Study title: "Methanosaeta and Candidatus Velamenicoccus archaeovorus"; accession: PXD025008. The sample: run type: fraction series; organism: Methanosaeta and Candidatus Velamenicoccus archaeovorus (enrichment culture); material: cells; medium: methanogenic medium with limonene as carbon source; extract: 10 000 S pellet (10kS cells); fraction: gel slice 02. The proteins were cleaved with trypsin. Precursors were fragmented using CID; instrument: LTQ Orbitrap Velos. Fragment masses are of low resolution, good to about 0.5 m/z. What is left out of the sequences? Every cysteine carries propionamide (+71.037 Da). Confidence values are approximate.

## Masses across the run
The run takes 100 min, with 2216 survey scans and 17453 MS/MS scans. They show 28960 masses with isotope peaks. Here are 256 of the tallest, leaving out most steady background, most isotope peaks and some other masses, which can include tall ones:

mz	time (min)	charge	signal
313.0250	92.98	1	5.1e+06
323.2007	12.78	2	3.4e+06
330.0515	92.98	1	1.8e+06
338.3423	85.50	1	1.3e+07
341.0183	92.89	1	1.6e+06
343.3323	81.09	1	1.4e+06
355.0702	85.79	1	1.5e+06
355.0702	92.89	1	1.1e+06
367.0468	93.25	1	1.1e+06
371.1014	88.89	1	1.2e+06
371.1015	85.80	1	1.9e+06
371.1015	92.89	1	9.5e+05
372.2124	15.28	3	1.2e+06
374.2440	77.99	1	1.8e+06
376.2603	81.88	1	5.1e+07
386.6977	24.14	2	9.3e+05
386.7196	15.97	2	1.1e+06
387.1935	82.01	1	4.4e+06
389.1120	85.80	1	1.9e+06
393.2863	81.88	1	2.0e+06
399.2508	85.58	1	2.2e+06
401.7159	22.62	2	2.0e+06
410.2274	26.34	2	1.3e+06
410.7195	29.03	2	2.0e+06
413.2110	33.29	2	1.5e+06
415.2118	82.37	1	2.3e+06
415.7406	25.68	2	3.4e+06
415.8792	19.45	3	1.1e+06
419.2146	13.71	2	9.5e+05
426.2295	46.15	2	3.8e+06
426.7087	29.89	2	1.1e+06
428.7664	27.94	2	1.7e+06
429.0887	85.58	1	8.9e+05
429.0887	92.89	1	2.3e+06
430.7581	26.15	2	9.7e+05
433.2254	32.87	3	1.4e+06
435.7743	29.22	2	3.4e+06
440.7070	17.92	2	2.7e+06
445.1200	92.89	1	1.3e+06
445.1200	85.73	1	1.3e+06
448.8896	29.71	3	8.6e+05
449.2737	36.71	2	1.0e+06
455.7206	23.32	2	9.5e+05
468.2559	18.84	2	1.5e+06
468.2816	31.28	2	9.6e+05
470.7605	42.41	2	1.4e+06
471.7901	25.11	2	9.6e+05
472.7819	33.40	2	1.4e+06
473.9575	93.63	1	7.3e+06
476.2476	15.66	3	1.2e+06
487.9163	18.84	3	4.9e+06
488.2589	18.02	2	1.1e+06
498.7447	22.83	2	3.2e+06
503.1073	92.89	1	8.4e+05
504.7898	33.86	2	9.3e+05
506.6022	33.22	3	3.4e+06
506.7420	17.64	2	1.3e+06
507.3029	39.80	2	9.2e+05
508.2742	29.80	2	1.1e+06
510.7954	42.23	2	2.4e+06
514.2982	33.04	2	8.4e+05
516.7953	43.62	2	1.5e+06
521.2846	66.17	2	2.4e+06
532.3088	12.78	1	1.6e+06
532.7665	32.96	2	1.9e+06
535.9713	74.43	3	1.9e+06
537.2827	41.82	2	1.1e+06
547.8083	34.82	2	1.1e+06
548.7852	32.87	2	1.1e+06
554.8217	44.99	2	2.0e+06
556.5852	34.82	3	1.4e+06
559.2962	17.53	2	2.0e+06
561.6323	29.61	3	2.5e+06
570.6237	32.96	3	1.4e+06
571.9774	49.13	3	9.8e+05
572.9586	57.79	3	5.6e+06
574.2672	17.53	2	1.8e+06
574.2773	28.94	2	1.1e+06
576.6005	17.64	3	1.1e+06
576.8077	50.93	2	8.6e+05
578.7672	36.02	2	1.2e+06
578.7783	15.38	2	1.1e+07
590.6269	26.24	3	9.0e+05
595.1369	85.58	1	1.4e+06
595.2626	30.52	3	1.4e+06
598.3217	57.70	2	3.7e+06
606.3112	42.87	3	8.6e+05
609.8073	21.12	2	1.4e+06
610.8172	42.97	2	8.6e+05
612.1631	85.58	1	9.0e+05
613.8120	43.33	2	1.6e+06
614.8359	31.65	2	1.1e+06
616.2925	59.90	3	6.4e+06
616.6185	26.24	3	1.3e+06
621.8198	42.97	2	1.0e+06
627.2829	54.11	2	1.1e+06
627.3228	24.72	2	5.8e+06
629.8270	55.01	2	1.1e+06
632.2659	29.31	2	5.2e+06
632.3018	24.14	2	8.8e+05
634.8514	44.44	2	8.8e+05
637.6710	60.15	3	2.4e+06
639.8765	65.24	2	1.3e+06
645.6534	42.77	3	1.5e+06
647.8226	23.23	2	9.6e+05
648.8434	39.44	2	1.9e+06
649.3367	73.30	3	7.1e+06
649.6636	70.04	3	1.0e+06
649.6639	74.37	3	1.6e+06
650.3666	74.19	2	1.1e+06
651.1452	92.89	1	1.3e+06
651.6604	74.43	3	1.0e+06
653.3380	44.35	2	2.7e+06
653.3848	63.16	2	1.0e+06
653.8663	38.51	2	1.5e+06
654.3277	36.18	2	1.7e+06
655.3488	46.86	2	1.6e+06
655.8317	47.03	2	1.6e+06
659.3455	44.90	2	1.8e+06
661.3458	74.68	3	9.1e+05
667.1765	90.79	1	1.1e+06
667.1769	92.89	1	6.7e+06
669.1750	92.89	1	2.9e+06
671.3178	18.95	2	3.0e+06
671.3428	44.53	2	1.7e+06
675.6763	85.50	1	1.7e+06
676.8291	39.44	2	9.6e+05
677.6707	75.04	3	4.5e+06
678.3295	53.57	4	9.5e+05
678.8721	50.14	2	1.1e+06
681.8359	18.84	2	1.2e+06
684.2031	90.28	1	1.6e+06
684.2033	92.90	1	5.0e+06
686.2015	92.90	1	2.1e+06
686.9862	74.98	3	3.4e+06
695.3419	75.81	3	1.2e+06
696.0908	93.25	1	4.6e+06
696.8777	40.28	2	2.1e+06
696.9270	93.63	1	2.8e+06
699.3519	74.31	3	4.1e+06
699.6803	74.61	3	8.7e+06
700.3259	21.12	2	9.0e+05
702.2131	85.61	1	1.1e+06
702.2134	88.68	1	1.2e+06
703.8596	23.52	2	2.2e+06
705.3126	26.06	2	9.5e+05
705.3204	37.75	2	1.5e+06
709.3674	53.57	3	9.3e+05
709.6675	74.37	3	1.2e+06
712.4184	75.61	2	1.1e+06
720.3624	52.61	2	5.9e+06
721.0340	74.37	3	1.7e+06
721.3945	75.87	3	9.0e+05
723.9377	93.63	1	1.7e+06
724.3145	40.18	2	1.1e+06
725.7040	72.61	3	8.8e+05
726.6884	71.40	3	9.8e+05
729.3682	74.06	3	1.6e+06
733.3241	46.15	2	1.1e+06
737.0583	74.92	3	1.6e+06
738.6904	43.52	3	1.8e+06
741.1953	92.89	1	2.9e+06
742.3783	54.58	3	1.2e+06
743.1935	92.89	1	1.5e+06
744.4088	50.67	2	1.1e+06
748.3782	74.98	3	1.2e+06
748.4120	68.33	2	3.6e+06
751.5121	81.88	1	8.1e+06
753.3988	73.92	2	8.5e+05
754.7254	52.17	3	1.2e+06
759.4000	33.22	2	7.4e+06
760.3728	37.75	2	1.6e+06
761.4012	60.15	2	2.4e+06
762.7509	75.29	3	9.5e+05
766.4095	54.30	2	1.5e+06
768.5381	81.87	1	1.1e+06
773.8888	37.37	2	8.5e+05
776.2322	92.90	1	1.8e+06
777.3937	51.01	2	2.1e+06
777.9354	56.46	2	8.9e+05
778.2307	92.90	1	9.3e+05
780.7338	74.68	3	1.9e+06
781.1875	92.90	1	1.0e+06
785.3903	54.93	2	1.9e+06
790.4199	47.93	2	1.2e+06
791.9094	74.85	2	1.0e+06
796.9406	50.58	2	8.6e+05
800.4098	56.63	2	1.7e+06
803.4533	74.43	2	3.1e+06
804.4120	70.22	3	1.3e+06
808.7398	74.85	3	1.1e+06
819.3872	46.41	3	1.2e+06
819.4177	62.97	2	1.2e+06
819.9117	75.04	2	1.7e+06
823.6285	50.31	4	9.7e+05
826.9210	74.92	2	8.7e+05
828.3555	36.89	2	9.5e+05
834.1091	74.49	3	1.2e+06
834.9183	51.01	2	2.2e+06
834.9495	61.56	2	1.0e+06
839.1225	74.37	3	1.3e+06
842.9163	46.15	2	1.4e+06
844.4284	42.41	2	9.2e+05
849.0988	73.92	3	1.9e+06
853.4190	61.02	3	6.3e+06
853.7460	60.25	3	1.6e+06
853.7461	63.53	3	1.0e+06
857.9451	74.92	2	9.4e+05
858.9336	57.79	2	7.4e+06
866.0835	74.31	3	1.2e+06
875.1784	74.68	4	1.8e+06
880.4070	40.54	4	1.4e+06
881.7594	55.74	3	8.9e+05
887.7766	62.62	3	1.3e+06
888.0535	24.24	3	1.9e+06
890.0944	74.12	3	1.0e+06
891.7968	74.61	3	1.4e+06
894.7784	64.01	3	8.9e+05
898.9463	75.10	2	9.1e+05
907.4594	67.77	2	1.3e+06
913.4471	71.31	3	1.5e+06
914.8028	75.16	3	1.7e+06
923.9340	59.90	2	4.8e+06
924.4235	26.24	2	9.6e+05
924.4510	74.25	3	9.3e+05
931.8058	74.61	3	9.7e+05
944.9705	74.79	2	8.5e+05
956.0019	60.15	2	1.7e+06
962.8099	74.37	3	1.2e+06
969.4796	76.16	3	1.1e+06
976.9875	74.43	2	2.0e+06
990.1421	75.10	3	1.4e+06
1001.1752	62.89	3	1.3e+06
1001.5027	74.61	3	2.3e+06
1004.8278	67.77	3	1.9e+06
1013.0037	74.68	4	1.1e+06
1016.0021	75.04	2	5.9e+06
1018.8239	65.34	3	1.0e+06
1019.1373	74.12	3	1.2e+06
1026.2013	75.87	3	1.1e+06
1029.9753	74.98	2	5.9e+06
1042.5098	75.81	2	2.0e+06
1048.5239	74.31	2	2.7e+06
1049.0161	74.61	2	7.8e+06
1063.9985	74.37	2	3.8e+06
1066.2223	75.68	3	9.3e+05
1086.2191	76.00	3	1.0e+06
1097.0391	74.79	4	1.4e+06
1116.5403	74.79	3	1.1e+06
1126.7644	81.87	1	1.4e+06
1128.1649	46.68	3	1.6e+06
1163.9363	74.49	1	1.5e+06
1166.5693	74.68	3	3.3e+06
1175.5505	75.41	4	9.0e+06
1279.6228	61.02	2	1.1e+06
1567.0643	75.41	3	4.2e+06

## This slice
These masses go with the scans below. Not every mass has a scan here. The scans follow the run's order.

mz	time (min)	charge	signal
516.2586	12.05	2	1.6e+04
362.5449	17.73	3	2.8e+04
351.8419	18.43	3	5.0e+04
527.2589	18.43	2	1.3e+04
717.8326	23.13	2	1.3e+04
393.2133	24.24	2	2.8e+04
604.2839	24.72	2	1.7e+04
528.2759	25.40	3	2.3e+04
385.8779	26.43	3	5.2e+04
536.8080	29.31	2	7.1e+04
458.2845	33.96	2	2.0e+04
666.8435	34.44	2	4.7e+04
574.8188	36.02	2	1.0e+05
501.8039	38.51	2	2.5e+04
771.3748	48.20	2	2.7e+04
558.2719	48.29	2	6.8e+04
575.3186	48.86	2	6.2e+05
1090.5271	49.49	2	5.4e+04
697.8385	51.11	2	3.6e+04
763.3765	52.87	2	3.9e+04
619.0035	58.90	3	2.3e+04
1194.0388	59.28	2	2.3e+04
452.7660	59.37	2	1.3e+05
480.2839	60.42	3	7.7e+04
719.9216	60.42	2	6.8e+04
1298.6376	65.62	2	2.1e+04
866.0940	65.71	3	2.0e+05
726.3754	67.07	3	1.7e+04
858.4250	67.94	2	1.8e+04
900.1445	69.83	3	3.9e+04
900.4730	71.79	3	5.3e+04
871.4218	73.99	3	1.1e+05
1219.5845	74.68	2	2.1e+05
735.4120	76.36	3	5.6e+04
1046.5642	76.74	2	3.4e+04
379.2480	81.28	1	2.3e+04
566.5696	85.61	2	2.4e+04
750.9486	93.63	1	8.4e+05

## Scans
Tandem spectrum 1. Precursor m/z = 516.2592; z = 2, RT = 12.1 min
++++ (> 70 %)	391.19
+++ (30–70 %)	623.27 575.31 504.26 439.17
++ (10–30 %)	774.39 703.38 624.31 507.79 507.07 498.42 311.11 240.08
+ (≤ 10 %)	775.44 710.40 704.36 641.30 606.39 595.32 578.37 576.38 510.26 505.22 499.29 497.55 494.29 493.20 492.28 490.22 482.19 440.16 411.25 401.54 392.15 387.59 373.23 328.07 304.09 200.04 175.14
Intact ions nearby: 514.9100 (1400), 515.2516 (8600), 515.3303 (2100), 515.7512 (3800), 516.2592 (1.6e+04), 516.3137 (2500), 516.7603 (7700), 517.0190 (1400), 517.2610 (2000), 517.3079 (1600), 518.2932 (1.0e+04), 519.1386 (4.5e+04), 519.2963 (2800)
Marked peaks: y1+ +R (175.14), y2+ +E (304.09), y3+ +S (391.19), y4+ +I (504.26), y5+ +A (575.31), y6+ +Q (703.38), y7+ +A (774.39), b6+ (641.30), y3-H2O+ (373.23), b2-H2O+ (240.08), b3-H2O+ (311.11), b4-H2O+ (439.17), b5-H2O+ (510.26), b6-H2O+ (623.27), b7-H2O+ (710.40), p-H2O++ (507.07), y3+ 13C (392.15), y4+ 13C (505.22), y5+ 13C (576.38), y6+ 13C (704.36), y7+ 13C (775.44)
Call: EQAQAISER
Confidence in the match: very high, 99%
Other candidates: nothing close

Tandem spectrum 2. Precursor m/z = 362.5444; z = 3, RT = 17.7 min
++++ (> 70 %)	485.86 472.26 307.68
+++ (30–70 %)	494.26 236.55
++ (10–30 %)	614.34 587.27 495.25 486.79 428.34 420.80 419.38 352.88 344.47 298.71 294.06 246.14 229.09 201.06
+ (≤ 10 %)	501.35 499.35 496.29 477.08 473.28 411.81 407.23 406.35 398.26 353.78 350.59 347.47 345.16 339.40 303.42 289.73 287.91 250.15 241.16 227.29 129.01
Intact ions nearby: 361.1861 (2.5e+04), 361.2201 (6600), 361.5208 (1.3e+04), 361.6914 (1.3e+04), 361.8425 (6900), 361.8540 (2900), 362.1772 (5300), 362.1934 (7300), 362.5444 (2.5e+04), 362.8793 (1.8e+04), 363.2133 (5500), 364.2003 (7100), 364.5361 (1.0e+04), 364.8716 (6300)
Marked peaks: y2+ +VK (246.14), y4+ +PE (472.26), y4++ (236.55), y5+ +D (587.27), y5++ (294.06), y6++ +T (344.47), b4+ (398.26), b5+ +T (499.35), b5++ (250.15), b6+ +D (614.34), b6++ (307.68), b8++ +PE (420.80), y2-NH3+ (229.09), b5-H2O++ (241.16), b6-H2O++ (298.71), y4+ 13C (473.28)
Call: LKGVTDPEVK
Confidence in the match: very high, 99%
Other candidates: nothing close

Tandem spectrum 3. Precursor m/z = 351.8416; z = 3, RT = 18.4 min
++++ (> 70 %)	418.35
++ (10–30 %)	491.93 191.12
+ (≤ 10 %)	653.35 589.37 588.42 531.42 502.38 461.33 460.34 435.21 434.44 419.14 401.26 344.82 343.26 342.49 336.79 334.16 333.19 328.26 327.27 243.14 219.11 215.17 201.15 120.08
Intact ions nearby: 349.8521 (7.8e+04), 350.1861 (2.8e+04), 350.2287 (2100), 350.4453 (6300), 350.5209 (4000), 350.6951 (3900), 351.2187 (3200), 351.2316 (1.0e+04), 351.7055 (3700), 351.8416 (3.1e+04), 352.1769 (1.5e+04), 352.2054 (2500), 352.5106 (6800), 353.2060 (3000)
Marked peaks: y3+ +PER (401.26), y5++ +RD (336.79), y6++ +Y (418.35), y7++ +F (491.93), b2+ +AF (219.11), b5+ +YRD (653.35), b5++ (327.27), a2+ (191.12), immonium F (120.08)
Call: AFYRDPER
Confidence in the match: very high, 99%
Other candidates: nothing close

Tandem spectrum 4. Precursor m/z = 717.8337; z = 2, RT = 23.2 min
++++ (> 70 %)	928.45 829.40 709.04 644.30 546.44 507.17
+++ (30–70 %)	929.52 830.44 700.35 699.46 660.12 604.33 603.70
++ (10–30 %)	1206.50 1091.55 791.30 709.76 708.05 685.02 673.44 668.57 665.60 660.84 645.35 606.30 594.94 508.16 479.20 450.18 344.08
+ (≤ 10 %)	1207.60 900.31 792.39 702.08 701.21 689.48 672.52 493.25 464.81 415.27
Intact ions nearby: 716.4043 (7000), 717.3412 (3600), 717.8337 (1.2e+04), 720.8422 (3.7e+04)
Marked peaks: y4+ (450.18), y6+ +HG (644.30), y8+ +NA (829.40), y8++ (415.27), y9+ +V (928.45), y10+ +Y (1091.55), y10++ (546.44), y11+ +D (1206.50), y11++ (603.70), y12++ +I (660.12), b3+ +DID (344.08), b5+ +YV (606.30), b7+ +NA (791.30), b9++ +HG (493.25), y11-H2O++ (594.94), a4+ (479.20), b4+ or y5+ (507.17), p-H2O++ (709.04), p-NH3++ (709.76), y6+ 13C (645.35), b7+ 13C (792.39), y8+ 13C (830.44), y9+ 13C (929.52), y11+ 13C (1207.60)
Call: DIDYVNAHGSSTR
Confidence in the match: very high, 99%
Other candidates: nothing close

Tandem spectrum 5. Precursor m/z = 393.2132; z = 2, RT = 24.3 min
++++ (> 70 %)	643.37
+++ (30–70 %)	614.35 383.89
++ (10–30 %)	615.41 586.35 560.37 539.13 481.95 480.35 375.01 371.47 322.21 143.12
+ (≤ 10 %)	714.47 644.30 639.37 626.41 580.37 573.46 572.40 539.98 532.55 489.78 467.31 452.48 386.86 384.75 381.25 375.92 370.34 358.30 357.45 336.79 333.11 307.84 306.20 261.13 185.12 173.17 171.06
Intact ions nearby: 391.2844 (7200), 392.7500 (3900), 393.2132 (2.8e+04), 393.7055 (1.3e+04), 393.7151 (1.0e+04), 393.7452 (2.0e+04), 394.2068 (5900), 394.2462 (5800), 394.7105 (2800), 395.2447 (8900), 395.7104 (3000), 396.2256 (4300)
Marked peaks: y4+ (480.35), y5+ +Y (643.37), y5++ (322.21), y6+ +A (714.47), b2+ +AA (143.12), b3+ +Y (306.20), b6+ +GYL (639.37), y5-NH3+ (626.41), p-H2O++ (383.89), y5+ 13C (644.30)
Call: AAYGYLK
Confidence in the match: high, 90%
Other candidates: nothing close

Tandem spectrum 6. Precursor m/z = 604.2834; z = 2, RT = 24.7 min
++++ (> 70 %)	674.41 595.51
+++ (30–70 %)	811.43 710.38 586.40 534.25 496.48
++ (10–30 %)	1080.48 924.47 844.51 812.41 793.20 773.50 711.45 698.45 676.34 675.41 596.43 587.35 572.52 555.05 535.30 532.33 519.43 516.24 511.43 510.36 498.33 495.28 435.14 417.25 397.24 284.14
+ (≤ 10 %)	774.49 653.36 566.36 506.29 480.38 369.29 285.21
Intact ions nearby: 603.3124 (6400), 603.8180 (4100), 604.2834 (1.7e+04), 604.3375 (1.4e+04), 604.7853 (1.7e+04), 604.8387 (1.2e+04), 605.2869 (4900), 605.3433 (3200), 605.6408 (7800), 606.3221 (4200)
Marked peaks: y3+ +IER (417.25), y4+ +D (532.33), y6+ +AA (674.41), y7+ +V (773.50), y8+ +A (844.51), y9++ +M[+15.9949] (496.48), b4+ (435.14), b5+ +V (534.25), b5-H2O+ (516.24), a5+ (506.29), p-H2O++ (595.51), b5+ 13C (535.30), y6+ 13C (675.41), y7+ 13C (774.49)
Call: SEM[+15.9949]AVAADIER
Confidence in the match: very high, 99%
Other candidates: nothing close

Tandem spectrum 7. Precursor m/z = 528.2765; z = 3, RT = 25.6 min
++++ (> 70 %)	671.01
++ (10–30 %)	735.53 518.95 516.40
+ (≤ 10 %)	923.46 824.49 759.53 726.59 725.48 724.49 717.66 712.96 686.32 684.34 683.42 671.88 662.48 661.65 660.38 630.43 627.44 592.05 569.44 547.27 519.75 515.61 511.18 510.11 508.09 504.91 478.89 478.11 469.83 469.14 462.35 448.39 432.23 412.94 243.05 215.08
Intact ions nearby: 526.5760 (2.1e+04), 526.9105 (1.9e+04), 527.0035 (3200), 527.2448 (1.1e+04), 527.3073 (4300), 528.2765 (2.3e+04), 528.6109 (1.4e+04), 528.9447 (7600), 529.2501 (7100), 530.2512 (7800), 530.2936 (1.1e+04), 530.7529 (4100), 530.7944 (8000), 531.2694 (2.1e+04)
Marked peaks: y4+ (432.23), y5+ +D (547.27), y6+ +I (660.38), y7+ +V (759.53), y11++ (592.05), y12++ +A (627.44), y13++ +S (671.01), y14++ +E (735.53), b2+ +IE (243.05), b8+ (824.49), b9+ +V (923.46), b9++ (462.35), b10++ +I (518.95), a2+ (215.08), b10-H2O++ or b10-NH3++ (510.11)
Call: IESASHAQVIDASVR
Confidence in the match: very high, 99%
Other candidates: nothing close

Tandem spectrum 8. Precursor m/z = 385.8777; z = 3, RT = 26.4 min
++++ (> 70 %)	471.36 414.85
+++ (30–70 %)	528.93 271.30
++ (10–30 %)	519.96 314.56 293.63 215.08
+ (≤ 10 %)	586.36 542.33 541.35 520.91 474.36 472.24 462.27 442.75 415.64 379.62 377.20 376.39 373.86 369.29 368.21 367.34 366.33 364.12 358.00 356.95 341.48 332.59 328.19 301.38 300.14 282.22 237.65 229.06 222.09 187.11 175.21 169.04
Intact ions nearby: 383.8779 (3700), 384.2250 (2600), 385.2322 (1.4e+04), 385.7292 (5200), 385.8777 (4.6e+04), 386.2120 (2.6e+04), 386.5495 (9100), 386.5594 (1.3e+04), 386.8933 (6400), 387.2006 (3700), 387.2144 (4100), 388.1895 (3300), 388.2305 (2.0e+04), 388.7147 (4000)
Marked peaks: y4+ (474.36), y4++ (237.65), y6++ +EK (366.33), y7++ +P (414.85), y8++ +L (471.36), y8+++ (314.56), y9++ +D (528.93), b2+ +VD (215.08), b3+ +L (328.19), y9-H2O++ (519.96), a2+ (187.11)
Call: VDLPEKPMAR
Confidence in the match: very high, 99%
Other candidates: nothing close

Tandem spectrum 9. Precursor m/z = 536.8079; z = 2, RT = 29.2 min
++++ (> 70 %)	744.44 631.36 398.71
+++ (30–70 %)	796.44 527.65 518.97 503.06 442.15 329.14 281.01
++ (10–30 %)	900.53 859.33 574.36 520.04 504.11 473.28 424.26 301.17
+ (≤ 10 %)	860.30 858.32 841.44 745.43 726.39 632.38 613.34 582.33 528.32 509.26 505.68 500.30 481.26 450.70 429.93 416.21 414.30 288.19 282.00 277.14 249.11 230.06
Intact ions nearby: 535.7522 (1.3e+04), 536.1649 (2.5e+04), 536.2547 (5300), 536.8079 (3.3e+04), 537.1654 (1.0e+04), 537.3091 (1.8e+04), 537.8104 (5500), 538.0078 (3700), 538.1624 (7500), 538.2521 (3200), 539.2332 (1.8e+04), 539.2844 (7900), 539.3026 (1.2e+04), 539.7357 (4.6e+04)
Marked peaks: y4+ (416.21), y5+ +G (473.28), y6+ +T (574.36), y7+ +G (631.36), y8+ +I (744.44), y10+ +GV (900.53), y10++ (450.70), b3+ +TAG (230.06), b4+ +V (329.14), b5+ +I (442.15), b10+ (841.44), y7-H2O+ (613.34), y8-H2O+ (726.39), b5-H2O+ (424.26), b6-H2O+ (481.26), b7-H2O+ (582.33), a4+ (301.17), a5+ (414.30), p-H2O++ (527.65), y7+ 13C (632.38), y8+ 13C (745.43)
Call: TAGVIGTGAIGR
Confidence in the match: very high, 99%
Other candidates: nothing close

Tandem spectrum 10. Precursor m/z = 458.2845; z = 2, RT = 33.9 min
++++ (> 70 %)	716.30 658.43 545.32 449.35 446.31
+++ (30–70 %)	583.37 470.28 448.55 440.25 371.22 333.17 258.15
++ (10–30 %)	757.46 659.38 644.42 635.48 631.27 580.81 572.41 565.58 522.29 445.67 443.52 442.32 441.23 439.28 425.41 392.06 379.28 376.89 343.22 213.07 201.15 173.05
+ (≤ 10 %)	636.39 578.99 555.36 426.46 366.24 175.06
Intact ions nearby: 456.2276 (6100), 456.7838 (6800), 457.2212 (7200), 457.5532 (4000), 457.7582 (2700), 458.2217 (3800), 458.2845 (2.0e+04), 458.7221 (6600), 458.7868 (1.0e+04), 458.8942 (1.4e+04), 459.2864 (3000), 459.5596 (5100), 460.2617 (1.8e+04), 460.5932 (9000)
Marked peaks: y1+ +R (175.06), y3+ +GT (333.17), y4+ +I (446.31), y5+ +V (545.32), y6+ +L (658.43), y7+ +V (757.46), y7++ (379.28), b3+ +TGV (258.15), b4+ +L (371.22), b5+ +V (470.28), b6+ +I (583.37), a4+ (343.22), a5+ (442.32), a6+ (555.36), p-H2O++ (449.35), y6+ 13C (659.38)
Call: TGVLVIGTR
Confidence in the match: very high, 99%
Other candidates: nothing close

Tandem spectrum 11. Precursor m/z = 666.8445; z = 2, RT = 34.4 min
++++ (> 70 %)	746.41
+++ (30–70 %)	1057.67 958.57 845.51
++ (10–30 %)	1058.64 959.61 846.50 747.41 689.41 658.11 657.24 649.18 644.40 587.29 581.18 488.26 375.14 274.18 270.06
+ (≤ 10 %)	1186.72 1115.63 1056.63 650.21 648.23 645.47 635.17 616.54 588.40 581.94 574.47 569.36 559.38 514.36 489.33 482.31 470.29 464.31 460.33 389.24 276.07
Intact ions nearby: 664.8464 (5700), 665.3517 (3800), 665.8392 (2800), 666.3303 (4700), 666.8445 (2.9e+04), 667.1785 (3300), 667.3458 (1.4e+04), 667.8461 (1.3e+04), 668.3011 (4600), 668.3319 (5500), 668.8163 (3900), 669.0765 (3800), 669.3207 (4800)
Marked peaks: y5+ (574.47), y6+ +D (689.41), y7+ +G (746.41), y8+ +V (845.51), y9+ +I (958.57), y10+ +V (1057.67), y11++ +C (616.54), b2+ +TC (276.07), b3+ +V (375.14), b4+ +I (488.26), b5+ +V (587.29), b6+ +G (644.40), b10+ (1115.63), b11+ +A (1186.72), b4-H2O+ (470.29), b5-H2O+ (569.36), a5+ (559.38), p-H2O++ (658.11), b4+ 13C (489.33), b5+ 13C (588.40), b6+ 13C (645.47), y7+ 13C (747.41), y8+ 13C (846.50), y9+ 13C (959.61), y10+ 13C (1058.64)
Call: TCVIVGDNELAK
Confidence in the match: very high, 99%
Other candidates: nothing close

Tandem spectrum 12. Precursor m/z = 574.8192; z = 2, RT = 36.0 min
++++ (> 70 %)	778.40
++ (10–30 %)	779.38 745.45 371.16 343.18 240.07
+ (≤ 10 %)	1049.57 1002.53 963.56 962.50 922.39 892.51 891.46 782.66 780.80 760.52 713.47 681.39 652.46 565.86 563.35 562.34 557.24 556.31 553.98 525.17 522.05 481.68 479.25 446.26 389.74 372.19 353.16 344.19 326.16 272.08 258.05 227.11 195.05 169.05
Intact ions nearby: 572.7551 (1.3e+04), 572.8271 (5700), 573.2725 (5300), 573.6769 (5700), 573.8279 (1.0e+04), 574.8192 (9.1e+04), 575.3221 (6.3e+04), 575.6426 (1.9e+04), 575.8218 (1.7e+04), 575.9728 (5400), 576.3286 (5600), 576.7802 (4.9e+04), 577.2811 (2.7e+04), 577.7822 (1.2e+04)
Marked peaks: y4+ (479.25), y7+ +PTT (778.40), y7++ (389.74), y8+ +L (891.46), y8++ (446.26), y9+ +A (962.50), y9++ (481.68), y10++ +S (525.17), b4+ (371.16), b10+ (1002.53), y7-H2O+ (760.52), b2-H2O+ (169.05), b3-H2O+ (240.07), b4-H2O+ (353.16), b7-H2O+ (652.46), a4+ (343.18), p-H2O++ (565.86), b4+ 13C (372.19), y7+ 13C (779.38), y8+ 13C (892.51), y9+ 13C (963.56)
Call: VSALPTTFGQK
Confidence in the match: very high, 99%
Other candidates: nothing close

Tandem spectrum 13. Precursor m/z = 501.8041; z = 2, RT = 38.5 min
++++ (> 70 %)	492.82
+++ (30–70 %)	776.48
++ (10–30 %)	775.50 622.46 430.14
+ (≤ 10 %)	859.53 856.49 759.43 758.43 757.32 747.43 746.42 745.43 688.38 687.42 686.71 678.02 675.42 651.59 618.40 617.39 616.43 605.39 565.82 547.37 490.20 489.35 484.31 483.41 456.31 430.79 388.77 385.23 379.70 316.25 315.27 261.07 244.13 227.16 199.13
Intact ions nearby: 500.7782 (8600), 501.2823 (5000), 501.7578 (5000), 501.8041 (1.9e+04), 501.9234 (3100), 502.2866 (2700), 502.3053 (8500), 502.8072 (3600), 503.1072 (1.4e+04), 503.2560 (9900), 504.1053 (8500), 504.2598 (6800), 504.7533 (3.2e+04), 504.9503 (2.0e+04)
Marked peaks: y4+ (490.20), y5+ +G (547.37), y6+ +Q (675.42), y7+ +T (776.48), y7++ (388.77), b2+ +LL (227.16), b4+ +TQ (456.31), b8+ (856.49), y7-H2O+ (758.43), a2+ (199.13), p-H2O++ (492.82)
Call: LLTQGMVLK
Confidence in the match: very high, 98%
Other candidates: nothing close

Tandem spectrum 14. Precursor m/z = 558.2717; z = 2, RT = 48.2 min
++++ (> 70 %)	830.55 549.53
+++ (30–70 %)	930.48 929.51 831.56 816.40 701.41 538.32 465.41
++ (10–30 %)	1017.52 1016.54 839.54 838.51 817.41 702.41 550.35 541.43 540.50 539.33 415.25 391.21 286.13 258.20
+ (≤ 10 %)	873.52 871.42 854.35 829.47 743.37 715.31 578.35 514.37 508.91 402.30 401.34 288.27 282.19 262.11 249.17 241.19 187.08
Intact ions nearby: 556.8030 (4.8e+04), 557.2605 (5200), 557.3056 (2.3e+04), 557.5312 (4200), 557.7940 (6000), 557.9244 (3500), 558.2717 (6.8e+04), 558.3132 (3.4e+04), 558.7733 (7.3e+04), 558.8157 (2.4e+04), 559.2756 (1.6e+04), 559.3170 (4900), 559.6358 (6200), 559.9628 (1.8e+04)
Marked peaks: y2+ +SR (262.11), y3+ +E (391.21), y4+ +F (538.32), y5+ +Y (701.41), y6+ +D (816.40), y7+ +L (929.51), y7++ (465.41), y8+ +S (1016.54), y8++ (508.91), b2+ +VS (187.08), b4+ +LD (415.25), b5+ +Y (578.35), b7+ +FE (854.35), b3-H2O+ (282.19), p-H2O++ (549.53), y4+ 13C (539.33), y5+ 13C (702.41), y6+ 13C (817.41), y7+ 13C (930.48), y8+ 13C (1017.52)
Call: VSLDYFESR
Confidence in the match: very high, 99%
Other candidates: nothing close

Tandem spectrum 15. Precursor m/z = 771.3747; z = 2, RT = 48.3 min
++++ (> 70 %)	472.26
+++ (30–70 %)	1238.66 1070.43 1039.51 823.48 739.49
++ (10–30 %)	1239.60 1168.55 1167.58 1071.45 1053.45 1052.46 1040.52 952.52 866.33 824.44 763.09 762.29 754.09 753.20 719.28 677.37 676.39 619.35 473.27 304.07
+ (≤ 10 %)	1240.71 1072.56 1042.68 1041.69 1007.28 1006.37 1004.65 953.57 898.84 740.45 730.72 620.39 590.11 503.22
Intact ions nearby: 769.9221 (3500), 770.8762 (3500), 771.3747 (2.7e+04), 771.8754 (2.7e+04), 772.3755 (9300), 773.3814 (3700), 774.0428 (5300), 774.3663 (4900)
Marked peaks: y4+ (472.26), y5+ +F (619.35), y6+ +G (676.39), y7+ +F (823.48), y8+ +E (952.52), y9+ +S (1039.51), y10+ +Q (1167.58), y11+ +A (1238.66), b3+ +M[+15.9949]GV (304.07), b5+ +AQ (503.22), b6+ +S (590.11), b7+ +E (719.28), b8+ +F (866.33), b10+ +GF (1070.43), b10-H2O+ (1052.46), b10-NH3+ (1053.45), p-H2O++ (762.29), y4+ 13C (473.27), y5+ 13C (620.39), y6+ 13C (677.37), y7+ 13C (824.44), y8+ 13C (953.57), y9+ 13C (1040.52), b10+ 13C (1071.45), y10+ 13C (1168.55), y11+ 13C (1239.60)
Call: M[+15.9949]GVAQSEFGFPVTR
Confidence in the match: very high, 99%
Other candidates: nothing close

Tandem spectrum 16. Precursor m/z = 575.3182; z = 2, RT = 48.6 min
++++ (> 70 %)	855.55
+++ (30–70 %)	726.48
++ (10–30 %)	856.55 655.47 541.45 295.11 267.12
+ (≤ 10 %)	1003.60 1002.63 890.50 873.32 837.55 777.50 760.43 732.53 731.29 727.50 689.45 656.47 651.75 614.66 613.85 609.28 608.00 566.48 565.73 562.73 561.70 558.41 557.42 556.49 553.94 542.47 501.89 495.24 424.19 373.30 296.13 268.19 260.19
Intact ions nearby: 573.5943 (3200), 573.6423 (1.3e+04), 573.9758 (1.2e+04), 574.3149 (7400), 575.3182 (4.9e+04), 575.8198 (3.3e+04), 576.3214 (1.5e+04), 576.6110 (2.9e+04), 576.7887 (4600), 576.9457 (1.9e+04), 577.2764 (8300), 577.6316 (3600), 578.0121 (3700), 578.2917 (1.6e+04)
Marked peaks: y2+ +LK (260.19), y3+ +L (373.30), y5+ +PA (541.45), y6+ +N (655.47), y7+ +A (726.48), y8+ +E (855.55), y9+ +F (1002.63), y9++ (501.89), b2+ +FF (295.11), b3+ +E (424.19), b4+ +A (495.24), b5+ +N (609.28), b7+ +PA (777.50), b8+ +L (890.50), b9+ +L (1003.60), y8-H2O+ (837.55), b6-NH3+ (689.45), a2+ (267.12), p-H2O++ (566.48), y5+ 13C (542.47), y6+ 13C (656.47), y7+ 13C (727.50), y8+ 13C (856.55)
Call: FFEANPALLK
Confidence in the match: very high, 99%
Other candidates: nothing close

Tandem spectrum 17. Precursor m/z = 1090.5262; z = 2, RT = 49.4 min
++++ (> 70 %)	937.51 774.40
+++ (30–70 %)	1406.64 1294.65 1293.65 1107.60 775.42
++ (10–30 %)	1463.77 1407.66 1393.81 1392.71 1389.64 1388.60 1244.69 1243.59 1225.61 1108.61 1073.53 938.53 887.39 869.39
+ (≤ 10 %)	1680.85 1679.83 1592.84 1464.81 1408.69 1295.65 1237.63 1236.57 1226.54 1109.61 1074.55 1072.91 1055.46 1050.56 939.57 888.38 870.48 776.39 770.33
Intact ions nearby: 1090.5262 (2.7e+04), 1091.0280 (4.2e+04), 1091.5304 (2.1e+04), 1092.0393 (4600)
Marked peaks: y7+ (774.40), y8+ +Y (937.51), y9+ +I (1050.56), y10+ +G (1107.60), y11+ +E (1236.57), y12+ +G (1293.65), y13+ +V (1392.71), y14+ +A (1463.77), y15+ +E (1592.84), y16+ +S (1679.83), b9+ (887.39), b11+ +GE (1073.53), b13+ +GI (1243.59), b14+ +Y (1406.64), b8-H2O+ (770.33), b9-H2O+ (869.39), b11-H2O+ (1055.46), b13-H2O+ (1225.61), b14-H2O+ (1388.60), y7+ 13C (775.42), b9+ 13C (888.38), y8+ 13C (938.53), b11+ 13C (1074.55), y10+ 13C (1108.61), y11+ 13C (1237.63), b13+ 13C (1244.69), y12+ 13C (1294.65), b14+ 13C (1407.66), y14+ 13C (1464.81), y16+ 13C (1680.85)
Call: SQDGLSEAVGEGIYPNTTSVR
Confidence in the match: very high, 99%
Other candidates: nothing close

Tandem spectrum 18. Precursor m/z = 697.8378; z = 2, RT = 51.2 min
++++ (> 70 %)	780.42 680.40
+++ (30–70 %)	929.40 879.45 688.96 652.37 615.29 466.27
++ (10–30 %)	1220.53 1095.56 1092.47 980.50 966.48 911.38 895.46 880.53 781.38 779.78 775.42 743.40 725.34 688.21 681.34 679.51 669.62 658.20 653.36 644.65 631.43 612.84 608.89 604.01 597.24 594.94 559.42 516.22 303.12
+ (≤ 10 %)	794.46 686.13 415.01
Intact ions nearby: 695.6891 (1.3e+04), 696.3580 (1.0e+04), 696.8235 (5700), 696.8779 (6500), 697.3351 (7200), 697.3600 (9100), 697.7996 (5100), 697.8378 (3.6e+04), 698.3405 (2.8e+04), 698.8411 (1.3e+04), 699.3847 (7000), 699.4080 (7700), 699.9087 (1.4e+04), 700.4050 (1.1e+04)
Marked peaks: y2+ +QR (303.12), y3+ +Y (466.27), y4+ +W (652.37), y5+ +Q (780.42), y6+ +V (879.45), y7+ +T (980.50), y8+ +D (1095.56), y9++ +E (612.84), y10++ +L (669.62), b5+ (516.22), b6+ +V (615.29), b7+ +Q (743.40), b8+ +W (929.40), b9+ +Y (1092.47), b10+ +Q (1220.53), b6-H2O+ (597.24), b7-H2O+ (725.34), b8-H2O+ (911.38), p-H2O++ (688.96), y4+ 13C (653.36), y5+ 13C (781.38), y6+ 13C (880.53)
Call: GLEDTVQWYQR
Confidence in the match: very high, 99%
Other candidates: nothing close

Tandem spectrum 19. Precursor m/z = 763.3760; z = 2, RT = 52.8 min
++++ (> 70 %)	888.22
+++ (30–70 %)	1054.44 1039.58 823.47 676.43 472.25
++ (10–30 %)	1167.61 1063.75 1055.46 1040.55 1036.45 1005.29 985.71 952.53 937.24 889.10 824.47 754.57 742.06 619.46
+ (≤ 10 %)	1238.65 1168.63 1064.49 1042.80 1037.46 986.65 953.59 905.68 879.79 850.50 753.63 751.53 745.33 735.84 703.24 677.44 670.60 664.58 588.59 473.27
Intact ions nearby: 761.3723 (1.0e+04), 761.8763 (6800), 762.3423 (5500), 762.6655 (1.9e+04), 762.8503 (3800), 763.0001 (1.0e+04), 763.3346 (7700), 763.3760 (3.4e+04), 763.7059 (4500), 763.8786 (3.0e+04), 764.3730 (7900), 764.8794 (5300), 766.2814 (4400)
Against scan 15, this peptide measures about 16.00 Da lighter. The peaks in common include scan 15's y4+, y5+, y6+, y7+, y8+, y9+, y10+ and y11+. Moved by the same mass: scan 15's b7+ to 703.24, b8+ to 850.50, b10+ to 1054.44.
Marked peaks: y4+ (472.25), y5+ +F (619.46), y6+ +G (676.43), y7+ +F (823.47), y8+ +E (952.53), y9+ +S (1039.58), y10+ +Q (1167.61), y11+ +A (1238.65), b7+ (703.24), b8+ +F (850.50), b10+ +GF (1054.44), b10-H2O+ (1036.45), p-H2O++ (754.57), y4+ 13C (473.27), y6+ 13C (677.44), y7+ 13C (824.47), y8+ 13C (953.59), y9+ 13C (1040.55), b10+ 13C (1055.46), y10+ 13C (1168.63)
Call: MGVAQSEFGFPVTR
Confidence in the match: very high, 99%
Other candidates: nothing close

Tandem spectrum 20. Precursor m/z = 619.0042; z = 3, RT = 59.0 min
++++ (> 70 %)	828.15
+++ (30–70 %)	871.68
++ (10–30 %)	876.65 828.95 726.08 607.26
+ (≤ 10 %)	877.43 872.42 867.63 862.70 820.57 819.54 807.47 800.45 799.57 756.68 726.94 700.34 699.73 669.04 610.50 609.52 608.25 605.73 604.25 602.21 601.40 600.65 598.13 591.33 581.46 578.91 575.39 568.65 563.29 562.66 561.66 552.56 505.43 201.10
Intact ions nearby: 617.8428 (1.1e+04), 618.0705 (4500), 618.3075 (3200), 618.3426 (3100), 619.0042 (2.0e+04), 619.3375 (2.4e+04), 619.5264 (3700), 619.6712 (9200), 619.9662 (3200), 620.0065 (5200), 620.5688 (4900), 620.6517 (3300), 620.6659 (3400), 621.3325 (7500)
Marked peaks: y8+ (819.54), y13++ (669.04), y14++ +N (726.08), y15++ +F (799.57), y16++ +G (828.15), y17++ +S (871.68), b2+ +LS (201.10), b11++ (562.66), y8+ 13C (820.57)
Call: LSGFNSIFAVSSIDAAKK
Confidence in the match: high, 90%
Other candidates: nothing close

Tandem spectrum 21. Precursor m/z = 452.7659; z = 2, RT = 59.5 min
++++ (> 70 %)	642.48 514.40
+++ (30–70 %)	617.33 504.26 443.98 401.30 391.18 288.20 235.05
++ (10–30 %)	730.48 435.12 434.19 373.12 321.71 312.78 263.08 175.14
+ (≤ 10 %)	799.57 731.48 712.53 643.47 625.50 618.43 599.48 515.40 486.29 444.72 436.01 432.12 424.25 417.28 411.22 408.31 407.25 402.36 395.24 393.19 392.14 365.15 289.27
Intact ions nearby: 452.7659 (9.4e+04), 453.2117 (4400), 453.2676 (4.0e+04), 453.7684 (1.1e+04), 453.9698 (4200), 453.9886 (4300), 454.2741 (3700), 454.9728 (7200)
Marked peaks: y1+ +R (175.14), y2+ +L (288.20), y3+ +L (401.30), y4+ +L (514.40), y5+ +Q (642.48), y5++ (321.71), y6++ +F (395.24), b2+ +DF (263.08), b3+ +Q (391.18), b4+ +L (504.26), b5+ +L (617.33), b6+ +L (730.48), y5-NH3+ (625.50), b3-H2O+ (373.12), b4-H2O+ (486.29), b6-H2O+ (712.53), a2+ (235.05), p-H2O++ (443.98), b3+ 13C (392.14), y3+ 13C (402.36), y4+ 13C (515.40), b5+ 13C (618.43), y5+ 13C (643.47), b6+ 13C (731.48)
Call: DFQLLLR
Confidence in the match: very high, 99%
Other candidates: nothing close

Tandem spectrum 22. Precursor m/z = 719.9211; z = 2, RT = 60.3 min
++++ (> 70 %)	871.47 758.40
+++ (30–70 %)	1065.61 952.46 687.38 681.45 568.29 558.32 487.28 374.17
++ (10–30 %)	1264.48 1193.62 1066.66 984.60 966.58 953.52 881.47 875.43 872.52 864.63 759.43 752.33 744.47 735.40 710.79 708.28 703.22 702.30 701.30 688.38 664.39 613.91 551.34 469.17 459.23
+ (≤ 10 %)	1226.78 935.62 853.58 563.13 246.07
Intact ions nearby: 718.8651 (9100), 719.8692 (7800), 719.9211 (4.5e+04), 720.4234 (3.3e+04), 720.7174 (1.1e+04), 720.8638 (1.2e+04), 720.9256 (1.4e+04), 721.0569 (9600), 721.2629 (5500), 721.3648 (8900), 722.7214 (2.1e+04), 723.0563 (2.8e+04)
Marked peaks: y2+ +AR (246.07), y3+ +Q (374.17), y4+ +I (487.28), y5+ +A (558.32), y6+ +E (687.38), y7+ +A (758.40), y8+ +L (871.47), y9+ +L (984.60), y11+ +NQ (1226.78), y11++ (613.91), b5+ (568.29), b6+ +L (681.45), b7+ +A (752.33), b8+ +E (881.47), b9+ +A (952.46), b10+ +I (1065.61), b11+ +Q (1193.62), y9-H2O+ (966.58), b5-NH3+ (551.34), b6-NH3+ (664.39), b7-NH3+ (735.40), p-H2O++ (710.79), y6+ 13C (688.38), y7+ 13C (759.43), y8+ 13C (872.52), b9+ 13C (953.52), b10+ 13C (1066.66)
Call: LVNQLLAEAIQAR
Confidence in the match: very high, 99%
Other candidates: nothing close

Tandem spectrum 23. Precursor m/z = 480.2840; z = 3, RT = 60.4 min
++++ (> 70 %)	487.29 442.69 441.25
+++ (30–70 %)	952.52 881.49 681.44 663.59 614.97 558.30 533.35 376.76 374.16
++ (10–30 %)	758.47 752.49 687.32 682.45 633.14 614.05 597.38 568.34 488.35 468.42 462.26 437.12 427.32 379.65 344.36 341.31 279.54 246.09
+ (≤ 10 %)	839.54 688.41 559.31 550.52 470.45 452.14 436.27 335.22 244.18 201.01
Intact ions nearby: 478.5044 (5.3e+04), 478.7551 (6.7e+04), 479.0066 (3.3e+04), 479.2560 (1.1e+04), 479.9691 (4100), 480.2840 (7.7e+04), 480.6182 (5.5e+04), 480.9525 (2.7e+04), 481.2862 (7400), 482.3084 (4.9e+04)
The same neutral mass as scan 22, in a different charge state and at about the same time. Recurring here: that scan's b9+, y2+, y3+, y4+, y5+, y6+, y7+ and y11++.
Marked peaks: y2+ +AR (246.09), y3+ +Q (374.16), y4+ +I (487.29), y4++ (244.18), y5+ +A (558.30), y6+ +E (687.32), y6++ (344.36), y7+ +A (758.47), y7++ (379.65), y8++ +L (436.27), y11++ +NQL (614.05), y12++ +V (663.59), b5+ (568.34), b6+ +L (681.44), b6++ (341.31), b7+ +A (752.49), b7++ (376.76), b8+ +E (881.49), b8++ (441.25), b9+ +A (952.52), b10++ +I (533.35), b11++ +Q (597.38), b12++ +A (633.14), y6-H2O++ (335.22), y8-H2O++ or a4+ (427.32), y4+ 13C (488.35), y5+ 13C (559.31), b6+ 13C (682.45), y6+ 13C (688.41)
Call: LVNQLLAEAIQAR
Confidence in the match: very high, 99%
Other candidates: nothing close

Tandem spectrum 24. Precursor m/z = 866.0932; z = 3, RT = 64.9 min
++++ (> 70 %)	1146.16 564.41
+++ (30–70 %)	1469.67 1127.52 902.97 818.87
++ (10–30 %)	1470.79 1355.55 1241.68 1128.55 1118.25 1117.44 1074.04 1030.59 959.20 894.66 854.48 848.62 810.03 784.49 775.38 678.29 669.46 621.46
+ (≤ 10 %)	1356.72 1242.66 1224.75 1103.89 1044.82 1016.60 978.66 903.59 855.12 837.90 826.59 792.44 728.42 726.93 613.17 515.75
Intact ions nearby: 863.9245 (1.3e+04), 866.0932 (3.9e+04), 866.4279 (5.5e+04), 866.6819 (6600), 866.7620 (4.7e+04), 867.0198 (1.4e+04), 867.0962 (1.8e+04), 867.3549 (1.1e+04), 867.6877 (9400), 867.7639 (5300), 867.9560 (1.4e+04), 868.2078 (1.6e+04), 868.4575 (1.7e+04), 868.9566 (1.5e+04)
Marked peaks: y10+ (1030.59), y10++ (515.75), y11+ +P (1127.52), y11++ (564.41), y12+ +N (1241.68), y12++ (621.46), y14++ +TL (728.42), y15++ +Y (810.03), y16++ +W (902.97), y20++ (1103.89), b7+ (792.44), b8+ +W (978.66), b11+ +YTL (1355.55), b12+ +N (1469.67), y19-NH3++ (1044.82), b17-H2O++ (959.20), b11++ or y13++ (678.29), y11+ 13C (1128.55), b11+ 13C (1356.72), b12+ 13C (1470.79)
Call: YNITNSVWYTLNPPPSSVTTDAR
Confidence in the match: high, 90%
Other candidates: nothing close

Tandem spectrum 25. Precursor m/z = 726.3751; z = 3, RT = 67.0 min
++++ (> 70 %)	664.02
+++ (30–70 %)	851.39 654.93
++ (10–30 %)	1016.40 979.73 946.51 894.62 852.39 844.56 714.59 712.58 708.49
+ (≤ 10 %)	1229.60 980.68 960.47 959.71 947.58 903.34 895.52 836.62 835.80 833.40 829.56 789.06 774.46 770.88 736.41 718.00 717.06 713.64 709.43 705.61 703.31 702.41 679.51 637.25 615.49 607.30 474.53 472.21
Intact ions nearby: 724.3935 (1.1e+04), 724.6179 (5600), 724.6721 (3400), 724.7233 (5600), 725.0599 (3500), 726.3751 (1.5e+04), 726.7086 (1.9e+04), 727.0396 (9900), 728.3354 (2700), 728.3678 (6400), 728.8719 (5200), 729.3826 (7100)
Marked peaks: y6+ (702.41), y8+ +DE (946.51), y11+ +PSV (1229.60), y11++ (615.49), y12++ +P (664.02), y14++ +VD (770.88), y15++ +M[+15.9949] (844.56), b5+ (637.25), b6+ +V (736.41), b7+ +D (851.39), b14++ (789.06), b17++ +VEI (959.71), b18++ +L (1016.40), y12-H2O++ (654.93), y13-H2O++ (712.58), b4-H2O+ (472.21), b7-H2O+ (833.40), b15-H2O++ (829.56), a6+ (708.49), y15-H2O++ or y15-NH3++ (835.80), b7+ 13C (852.39), y8+ 13C (947.58)
Call: FQTIM[+15.9949]VDPPSVDETVEILK
Confidence in the match: high, 90%
Other candidates: nothing close

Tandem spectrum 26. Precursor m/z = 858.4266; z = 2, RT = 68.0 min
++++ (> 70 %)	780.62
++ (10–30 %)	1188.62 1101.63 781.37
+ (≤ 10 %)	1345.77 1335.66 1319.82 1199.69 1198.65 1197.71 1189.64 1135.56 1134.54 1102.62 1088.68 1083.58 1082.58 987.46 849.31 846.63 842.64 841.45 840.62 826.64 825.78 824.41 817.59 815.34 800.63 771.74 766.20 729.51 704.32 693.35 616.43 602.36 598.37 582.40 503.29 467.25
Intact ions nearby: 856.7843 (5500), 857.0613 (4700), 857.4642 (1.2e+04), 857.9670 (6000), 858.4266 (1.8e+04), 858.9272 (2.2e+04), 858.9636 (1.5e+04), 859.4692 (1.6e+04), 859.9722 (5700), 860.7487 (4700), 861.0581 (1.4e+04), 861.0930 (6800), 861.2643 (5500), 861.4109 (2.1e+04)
Marked peaks: y6+ (693.35), y7+ +M (824.41), y8+ +Y (987.46), y9+ +F (1134.54), y13++ (780.62), b6+ (582.40), b7+ +F (729.51), y9+ 13C (1135.56)
Call: GVPQSLFYMDNAVFK
Confidence in the match: high, 90%
Other candidates: nothing close

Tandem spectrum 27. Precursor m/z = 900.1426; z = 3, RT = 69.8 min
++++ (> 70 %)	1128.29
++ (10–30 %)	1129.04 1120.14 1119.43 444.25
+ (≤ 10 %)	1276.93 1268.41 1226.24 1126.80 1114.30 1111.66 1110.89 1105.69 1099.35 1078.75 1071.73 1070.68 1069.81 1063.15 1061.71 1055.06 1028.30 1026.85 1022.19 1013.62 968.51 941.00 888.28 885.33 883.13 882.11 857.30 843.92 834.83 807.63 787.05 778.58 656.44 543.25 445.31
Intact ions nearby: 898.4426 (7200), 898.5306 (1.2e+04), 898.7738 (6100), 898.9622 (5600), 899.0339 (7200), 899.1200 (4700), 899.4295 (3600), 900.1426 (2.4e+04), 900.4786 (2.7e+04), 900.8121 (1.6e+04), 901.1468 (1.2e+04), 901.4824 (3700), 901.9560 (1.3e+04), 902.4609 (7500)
Marked peaks: y4+ (444.25), y5+ +V (543.25), y10+ (1126.80), b14++ (787.05), b19++ (1078.75), b20++ +V (1128.29), b22++ +PV (1226.24), b23++ +T (1276.93), b20-H2O++ or b20-NH3++ (1119.43), y4+ 13C (445.31)
Call: GHLAYNINGEIYNLIDNQLVPVTK
Confidence in the match: high, 90%
Other candidates: nothing close

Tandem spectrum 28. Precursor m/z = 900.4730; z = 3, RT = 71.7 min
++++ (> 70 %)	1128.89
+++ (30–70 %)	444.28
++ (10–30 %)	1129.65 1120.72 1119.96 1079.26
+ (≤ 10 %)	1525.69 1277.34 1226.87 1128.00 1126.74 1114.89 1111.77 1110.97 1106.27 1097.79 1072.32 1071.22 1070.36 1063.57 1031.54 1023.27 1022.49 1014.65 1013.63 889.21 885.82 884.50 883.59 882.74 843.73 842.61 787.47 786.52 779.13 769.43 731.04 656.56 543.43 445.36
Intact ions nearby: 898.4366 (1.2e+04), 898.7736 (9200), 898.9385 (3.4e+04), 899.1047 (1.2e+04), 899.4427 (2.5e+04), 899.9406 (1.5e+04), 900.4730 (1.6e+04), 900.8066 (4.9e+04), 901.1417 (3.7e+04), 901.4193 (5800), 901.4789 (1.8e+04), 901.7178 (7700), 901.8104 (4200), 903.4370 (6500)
Compared with scan 27, this peptide measures about 0.99 Da heavier. Recurring here: scan 27's b14++, b23++, y4+, y5+ and y10+.
Marked peaks: y4+ (444.28), y5+ +V (543.43), y6+ +L (656.56), y9+ +DNQ (1013.63), y10+ +I (1126.74), b7+ (769.43), b8+ +N[+0.9840] (884.50), b13++ (731.04), b14++ +L (787.47), b19++ (1079.26), b20++ +V (1128.89), b22++ +PV (1226.87), b23++ +T (1277.34), b20-H2O++ or b20-NH3++ (1119.96), y4+ 13C (445.36), y9+ 13C (1014.65)
Call: GHLAYNIN[+0.9840]GEIYNLIDNQLVPVTK
Confidence in the match: high, 90%
Other candidates: nothing close

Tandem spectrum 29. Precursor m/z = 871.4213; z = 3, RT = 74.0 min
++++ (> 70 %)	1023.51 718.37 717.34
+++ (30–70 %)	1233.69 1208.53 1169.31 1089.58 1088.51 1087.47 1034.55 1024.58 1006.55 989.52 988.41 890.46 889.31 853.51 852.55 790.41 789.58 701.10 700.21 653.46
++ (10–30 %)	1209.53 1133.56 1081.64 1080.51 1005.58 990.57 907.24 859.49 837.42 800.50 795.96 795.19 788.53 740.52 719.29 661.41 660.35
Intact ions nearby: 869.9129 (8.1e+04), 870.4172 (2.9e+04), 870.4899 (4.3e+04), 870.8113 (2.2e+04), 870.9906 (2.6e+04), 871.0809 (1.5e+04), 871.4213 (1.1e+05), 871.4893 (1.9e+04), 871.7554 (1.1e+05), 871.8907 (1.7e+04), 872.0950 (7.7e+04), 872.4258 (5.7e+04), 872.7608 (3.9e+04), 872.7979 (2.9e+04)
Marked peaks: y7+ (837.42), y9+ +GE (1023.51), y11+ +GQ (1208.53), y14++ +GDV (740.52), y17++ +AYV (907.24), b7+ (800.50), b9+ +AY (1034.55), b10+ +V (1133.56), b12++ +GD (653.46), b15++ +VGQ (795.19), b22++ (1169.31), b23++ +E (1233.69), y9-H2O+ (1005.58), y9+ 13C (1024.58), y11+ 13C (1209.53)
Call: DKGWDVVAYVGDVGQGEDFSLVEK
Confidence in the match: high, 90%
Other candidates: nothing close

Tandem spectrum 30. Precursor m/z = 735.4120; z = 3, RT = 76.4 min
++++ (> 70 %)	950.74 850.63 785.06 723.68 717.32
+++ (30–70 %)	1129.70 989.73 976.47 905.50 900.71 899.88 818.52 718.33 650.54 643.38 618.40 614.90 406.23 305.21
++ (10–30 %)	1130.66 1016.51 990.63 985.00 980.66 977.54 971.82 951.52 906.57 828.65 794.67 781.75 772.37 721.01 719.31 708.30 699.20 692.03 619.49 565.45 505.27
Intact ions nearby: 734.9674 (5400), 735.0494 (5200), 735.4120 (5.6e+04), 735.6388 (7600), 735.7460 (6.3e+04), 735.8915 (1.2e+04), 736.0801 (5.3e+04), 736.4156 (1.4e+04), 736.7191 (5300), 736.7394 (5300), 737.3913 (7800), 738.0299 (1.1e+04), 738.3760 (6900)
Marked peaks: y3+ +SAK (305.21), y4+ +T (406.23), y5+ +V (505.27), y6+ +I (618.40), y8+ +SL (818.52), y9+ +S (905.50), y10+ +A (976.47), y14++ (717.32), y15++ +E (781.75), y19++ (989.73), b6+ (643.38), b7+ +E (772.37), b9+ +PF (1016.51), b10+ +L (1129.70), b10++ (565.45), b11++ +V (614.90), b12++ +A (650.54), b16++ (850.63), b17++ +V (899.88), b18++ +T (950.74), y19-H2O++ (980.66), b15-H2O++ (785.06), b19-H2O++ (985.00), y6+ 13C (619.49), y9+ 13C (906.57), y10+ 13C (977.54), b10+ 13C (1130.66)
Call: LIDMGIEPFLVASSLIVTSAK
Confidence in the match: very high, 99%
Other candidates: nothing close

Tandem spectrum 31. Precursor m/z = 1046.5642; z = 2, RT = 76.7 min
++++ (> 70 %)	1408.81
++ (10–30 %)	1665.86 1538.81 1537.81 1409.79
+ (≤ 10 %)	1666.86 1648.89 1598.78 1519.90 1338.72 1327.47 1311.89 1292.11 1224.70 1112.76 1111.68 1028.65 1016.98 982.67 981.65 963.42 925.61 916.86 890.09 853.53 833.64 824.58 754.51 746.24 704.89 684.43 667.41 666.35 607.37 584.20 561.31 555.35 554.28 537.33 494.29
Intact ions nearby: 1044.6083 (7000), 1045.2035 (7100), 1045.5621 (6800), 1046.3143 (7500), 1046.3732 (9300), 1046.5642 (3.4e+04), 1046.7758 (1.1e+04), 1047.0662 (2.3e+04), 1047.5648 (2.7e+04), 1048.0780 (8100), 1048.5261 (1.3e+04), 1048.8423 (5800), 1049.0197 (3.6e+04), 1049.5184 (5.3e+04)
Marked peaks: y4+ (494.29), y5+ +L (607.37), y6+ +F (754.51), y7+ +V (853.53), y8+ +E (982.67), y9+ +E (1111.68), y10+ +L (1224.70), y11+ +S (1311.89), y12+ +P (1408.81), y12++ (704.89), y13+ +E (1537.81), y14+ +Q (1665.86), y14++ (833.64), y15++ +L (890.09), y16++ +A (925.61), b6+ (684.43), b9+ +PSL (981.65), b12+ +EEV (1338.72), b14+ +FL (1598.78), y13-H2O+ (1519.90), y14-NH3+ (1648.89), y14-H2O++ (824.58), b5-H2O+ (537.33), b6-H2O+ (666.35), y9+ 13C (1112.76), y12+ 13C (1409.79), y13+ 13C (1538.81), y14+ 13C (1666.86)
Call: ELALQEPSLEEVFLSLFK
Confidence in the match: very high, 99%
Other candidates: nothing close

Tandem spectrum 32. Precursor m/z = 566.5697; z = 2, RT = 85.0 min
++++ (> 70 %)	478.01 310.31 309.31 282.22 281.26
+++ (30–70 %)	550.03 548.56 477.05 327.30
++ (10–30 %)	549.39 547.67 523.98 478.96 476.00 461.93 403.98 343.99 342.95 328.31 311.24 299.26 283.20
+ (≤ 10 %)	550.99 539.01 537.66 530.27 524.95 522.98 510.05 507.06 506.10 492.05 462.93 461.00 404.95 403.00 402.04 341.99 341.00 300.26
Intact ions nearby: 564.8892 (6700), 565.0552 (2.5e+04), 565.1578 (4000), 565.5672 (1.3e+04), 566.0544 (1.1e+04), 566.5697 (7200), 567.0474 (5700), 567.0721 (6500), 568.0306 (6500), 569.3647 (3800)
Marked peaks: no ion series assigned
Call: no confident match

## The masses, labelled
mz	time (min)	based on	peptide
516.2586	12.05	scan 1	EQAQAISER
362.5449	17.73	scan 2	LKGVTDPEVK
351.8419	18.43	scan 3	AFYRDPER
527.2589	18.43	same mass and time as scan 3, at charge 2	AFYRDPER
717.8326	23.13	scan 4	DIDYVNAHGSSTR
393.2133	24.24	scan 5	AAYGYLK
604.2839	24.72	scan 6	SEM[+15.9949]AVAADIER
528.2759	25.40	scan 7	IESASHAQVIDASVR
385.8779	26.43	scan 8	VDLPEKPMAR
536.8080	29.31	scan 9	TAGVIGTGAIGR
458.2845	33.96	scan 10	TGVLVIGTR
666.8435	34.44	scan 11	TCVIVGDNELAK
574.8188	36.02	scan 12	VSALPTTFGQK
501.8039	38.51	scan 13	LLTQGMVLK
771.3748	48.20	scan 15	M[+15.9949]GVAQSEFGFPVTR
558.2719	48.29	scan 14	VSLDYFESR
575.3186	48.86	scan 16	FFEANPALLK
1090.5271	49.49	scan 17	SQDGLSEAVGEGIYPNTTSVR
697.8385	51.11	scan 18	GLEDTVQWYQR
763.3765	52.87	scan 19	MGVAQSEFGFPVTR
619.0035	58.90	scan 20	LSGFNSIFAVSSIDAAKK
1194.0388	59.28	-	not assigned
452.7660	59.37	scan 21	DFQLLLR
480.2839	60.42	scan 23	LVNQLLAEAIQAR
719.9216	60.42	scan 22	LVNQLLAEAIQAR
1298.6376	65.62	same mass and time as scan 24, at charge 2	YNITNSVWYTLNPPPSSVTTDAR
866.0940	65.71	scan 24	YNITNSVWYTLNPPPSSVTTDAR
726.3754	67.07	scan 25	FQTIM[+15.9949]VDPPSVDETVEILK
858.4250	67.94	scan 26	GVPQSLFYMDNAVFK
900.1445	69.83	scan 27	GHLAYNINGEIYNLIDNQLVPVTK
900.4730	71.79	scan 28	GHLAYNIN[+0.9840]GEIYNLIDNQLVPVTK
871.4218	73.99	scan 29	DKGWDVVAYVGDVGQGEDFSLVEK
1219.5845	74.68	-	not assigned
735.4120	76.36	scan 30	LIDMGIEPFLVASSLIVTSAK
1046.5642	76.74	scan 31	ELALQEPSLEEVFLSLFK
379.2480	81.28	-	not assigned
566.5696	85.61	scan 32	not assigned
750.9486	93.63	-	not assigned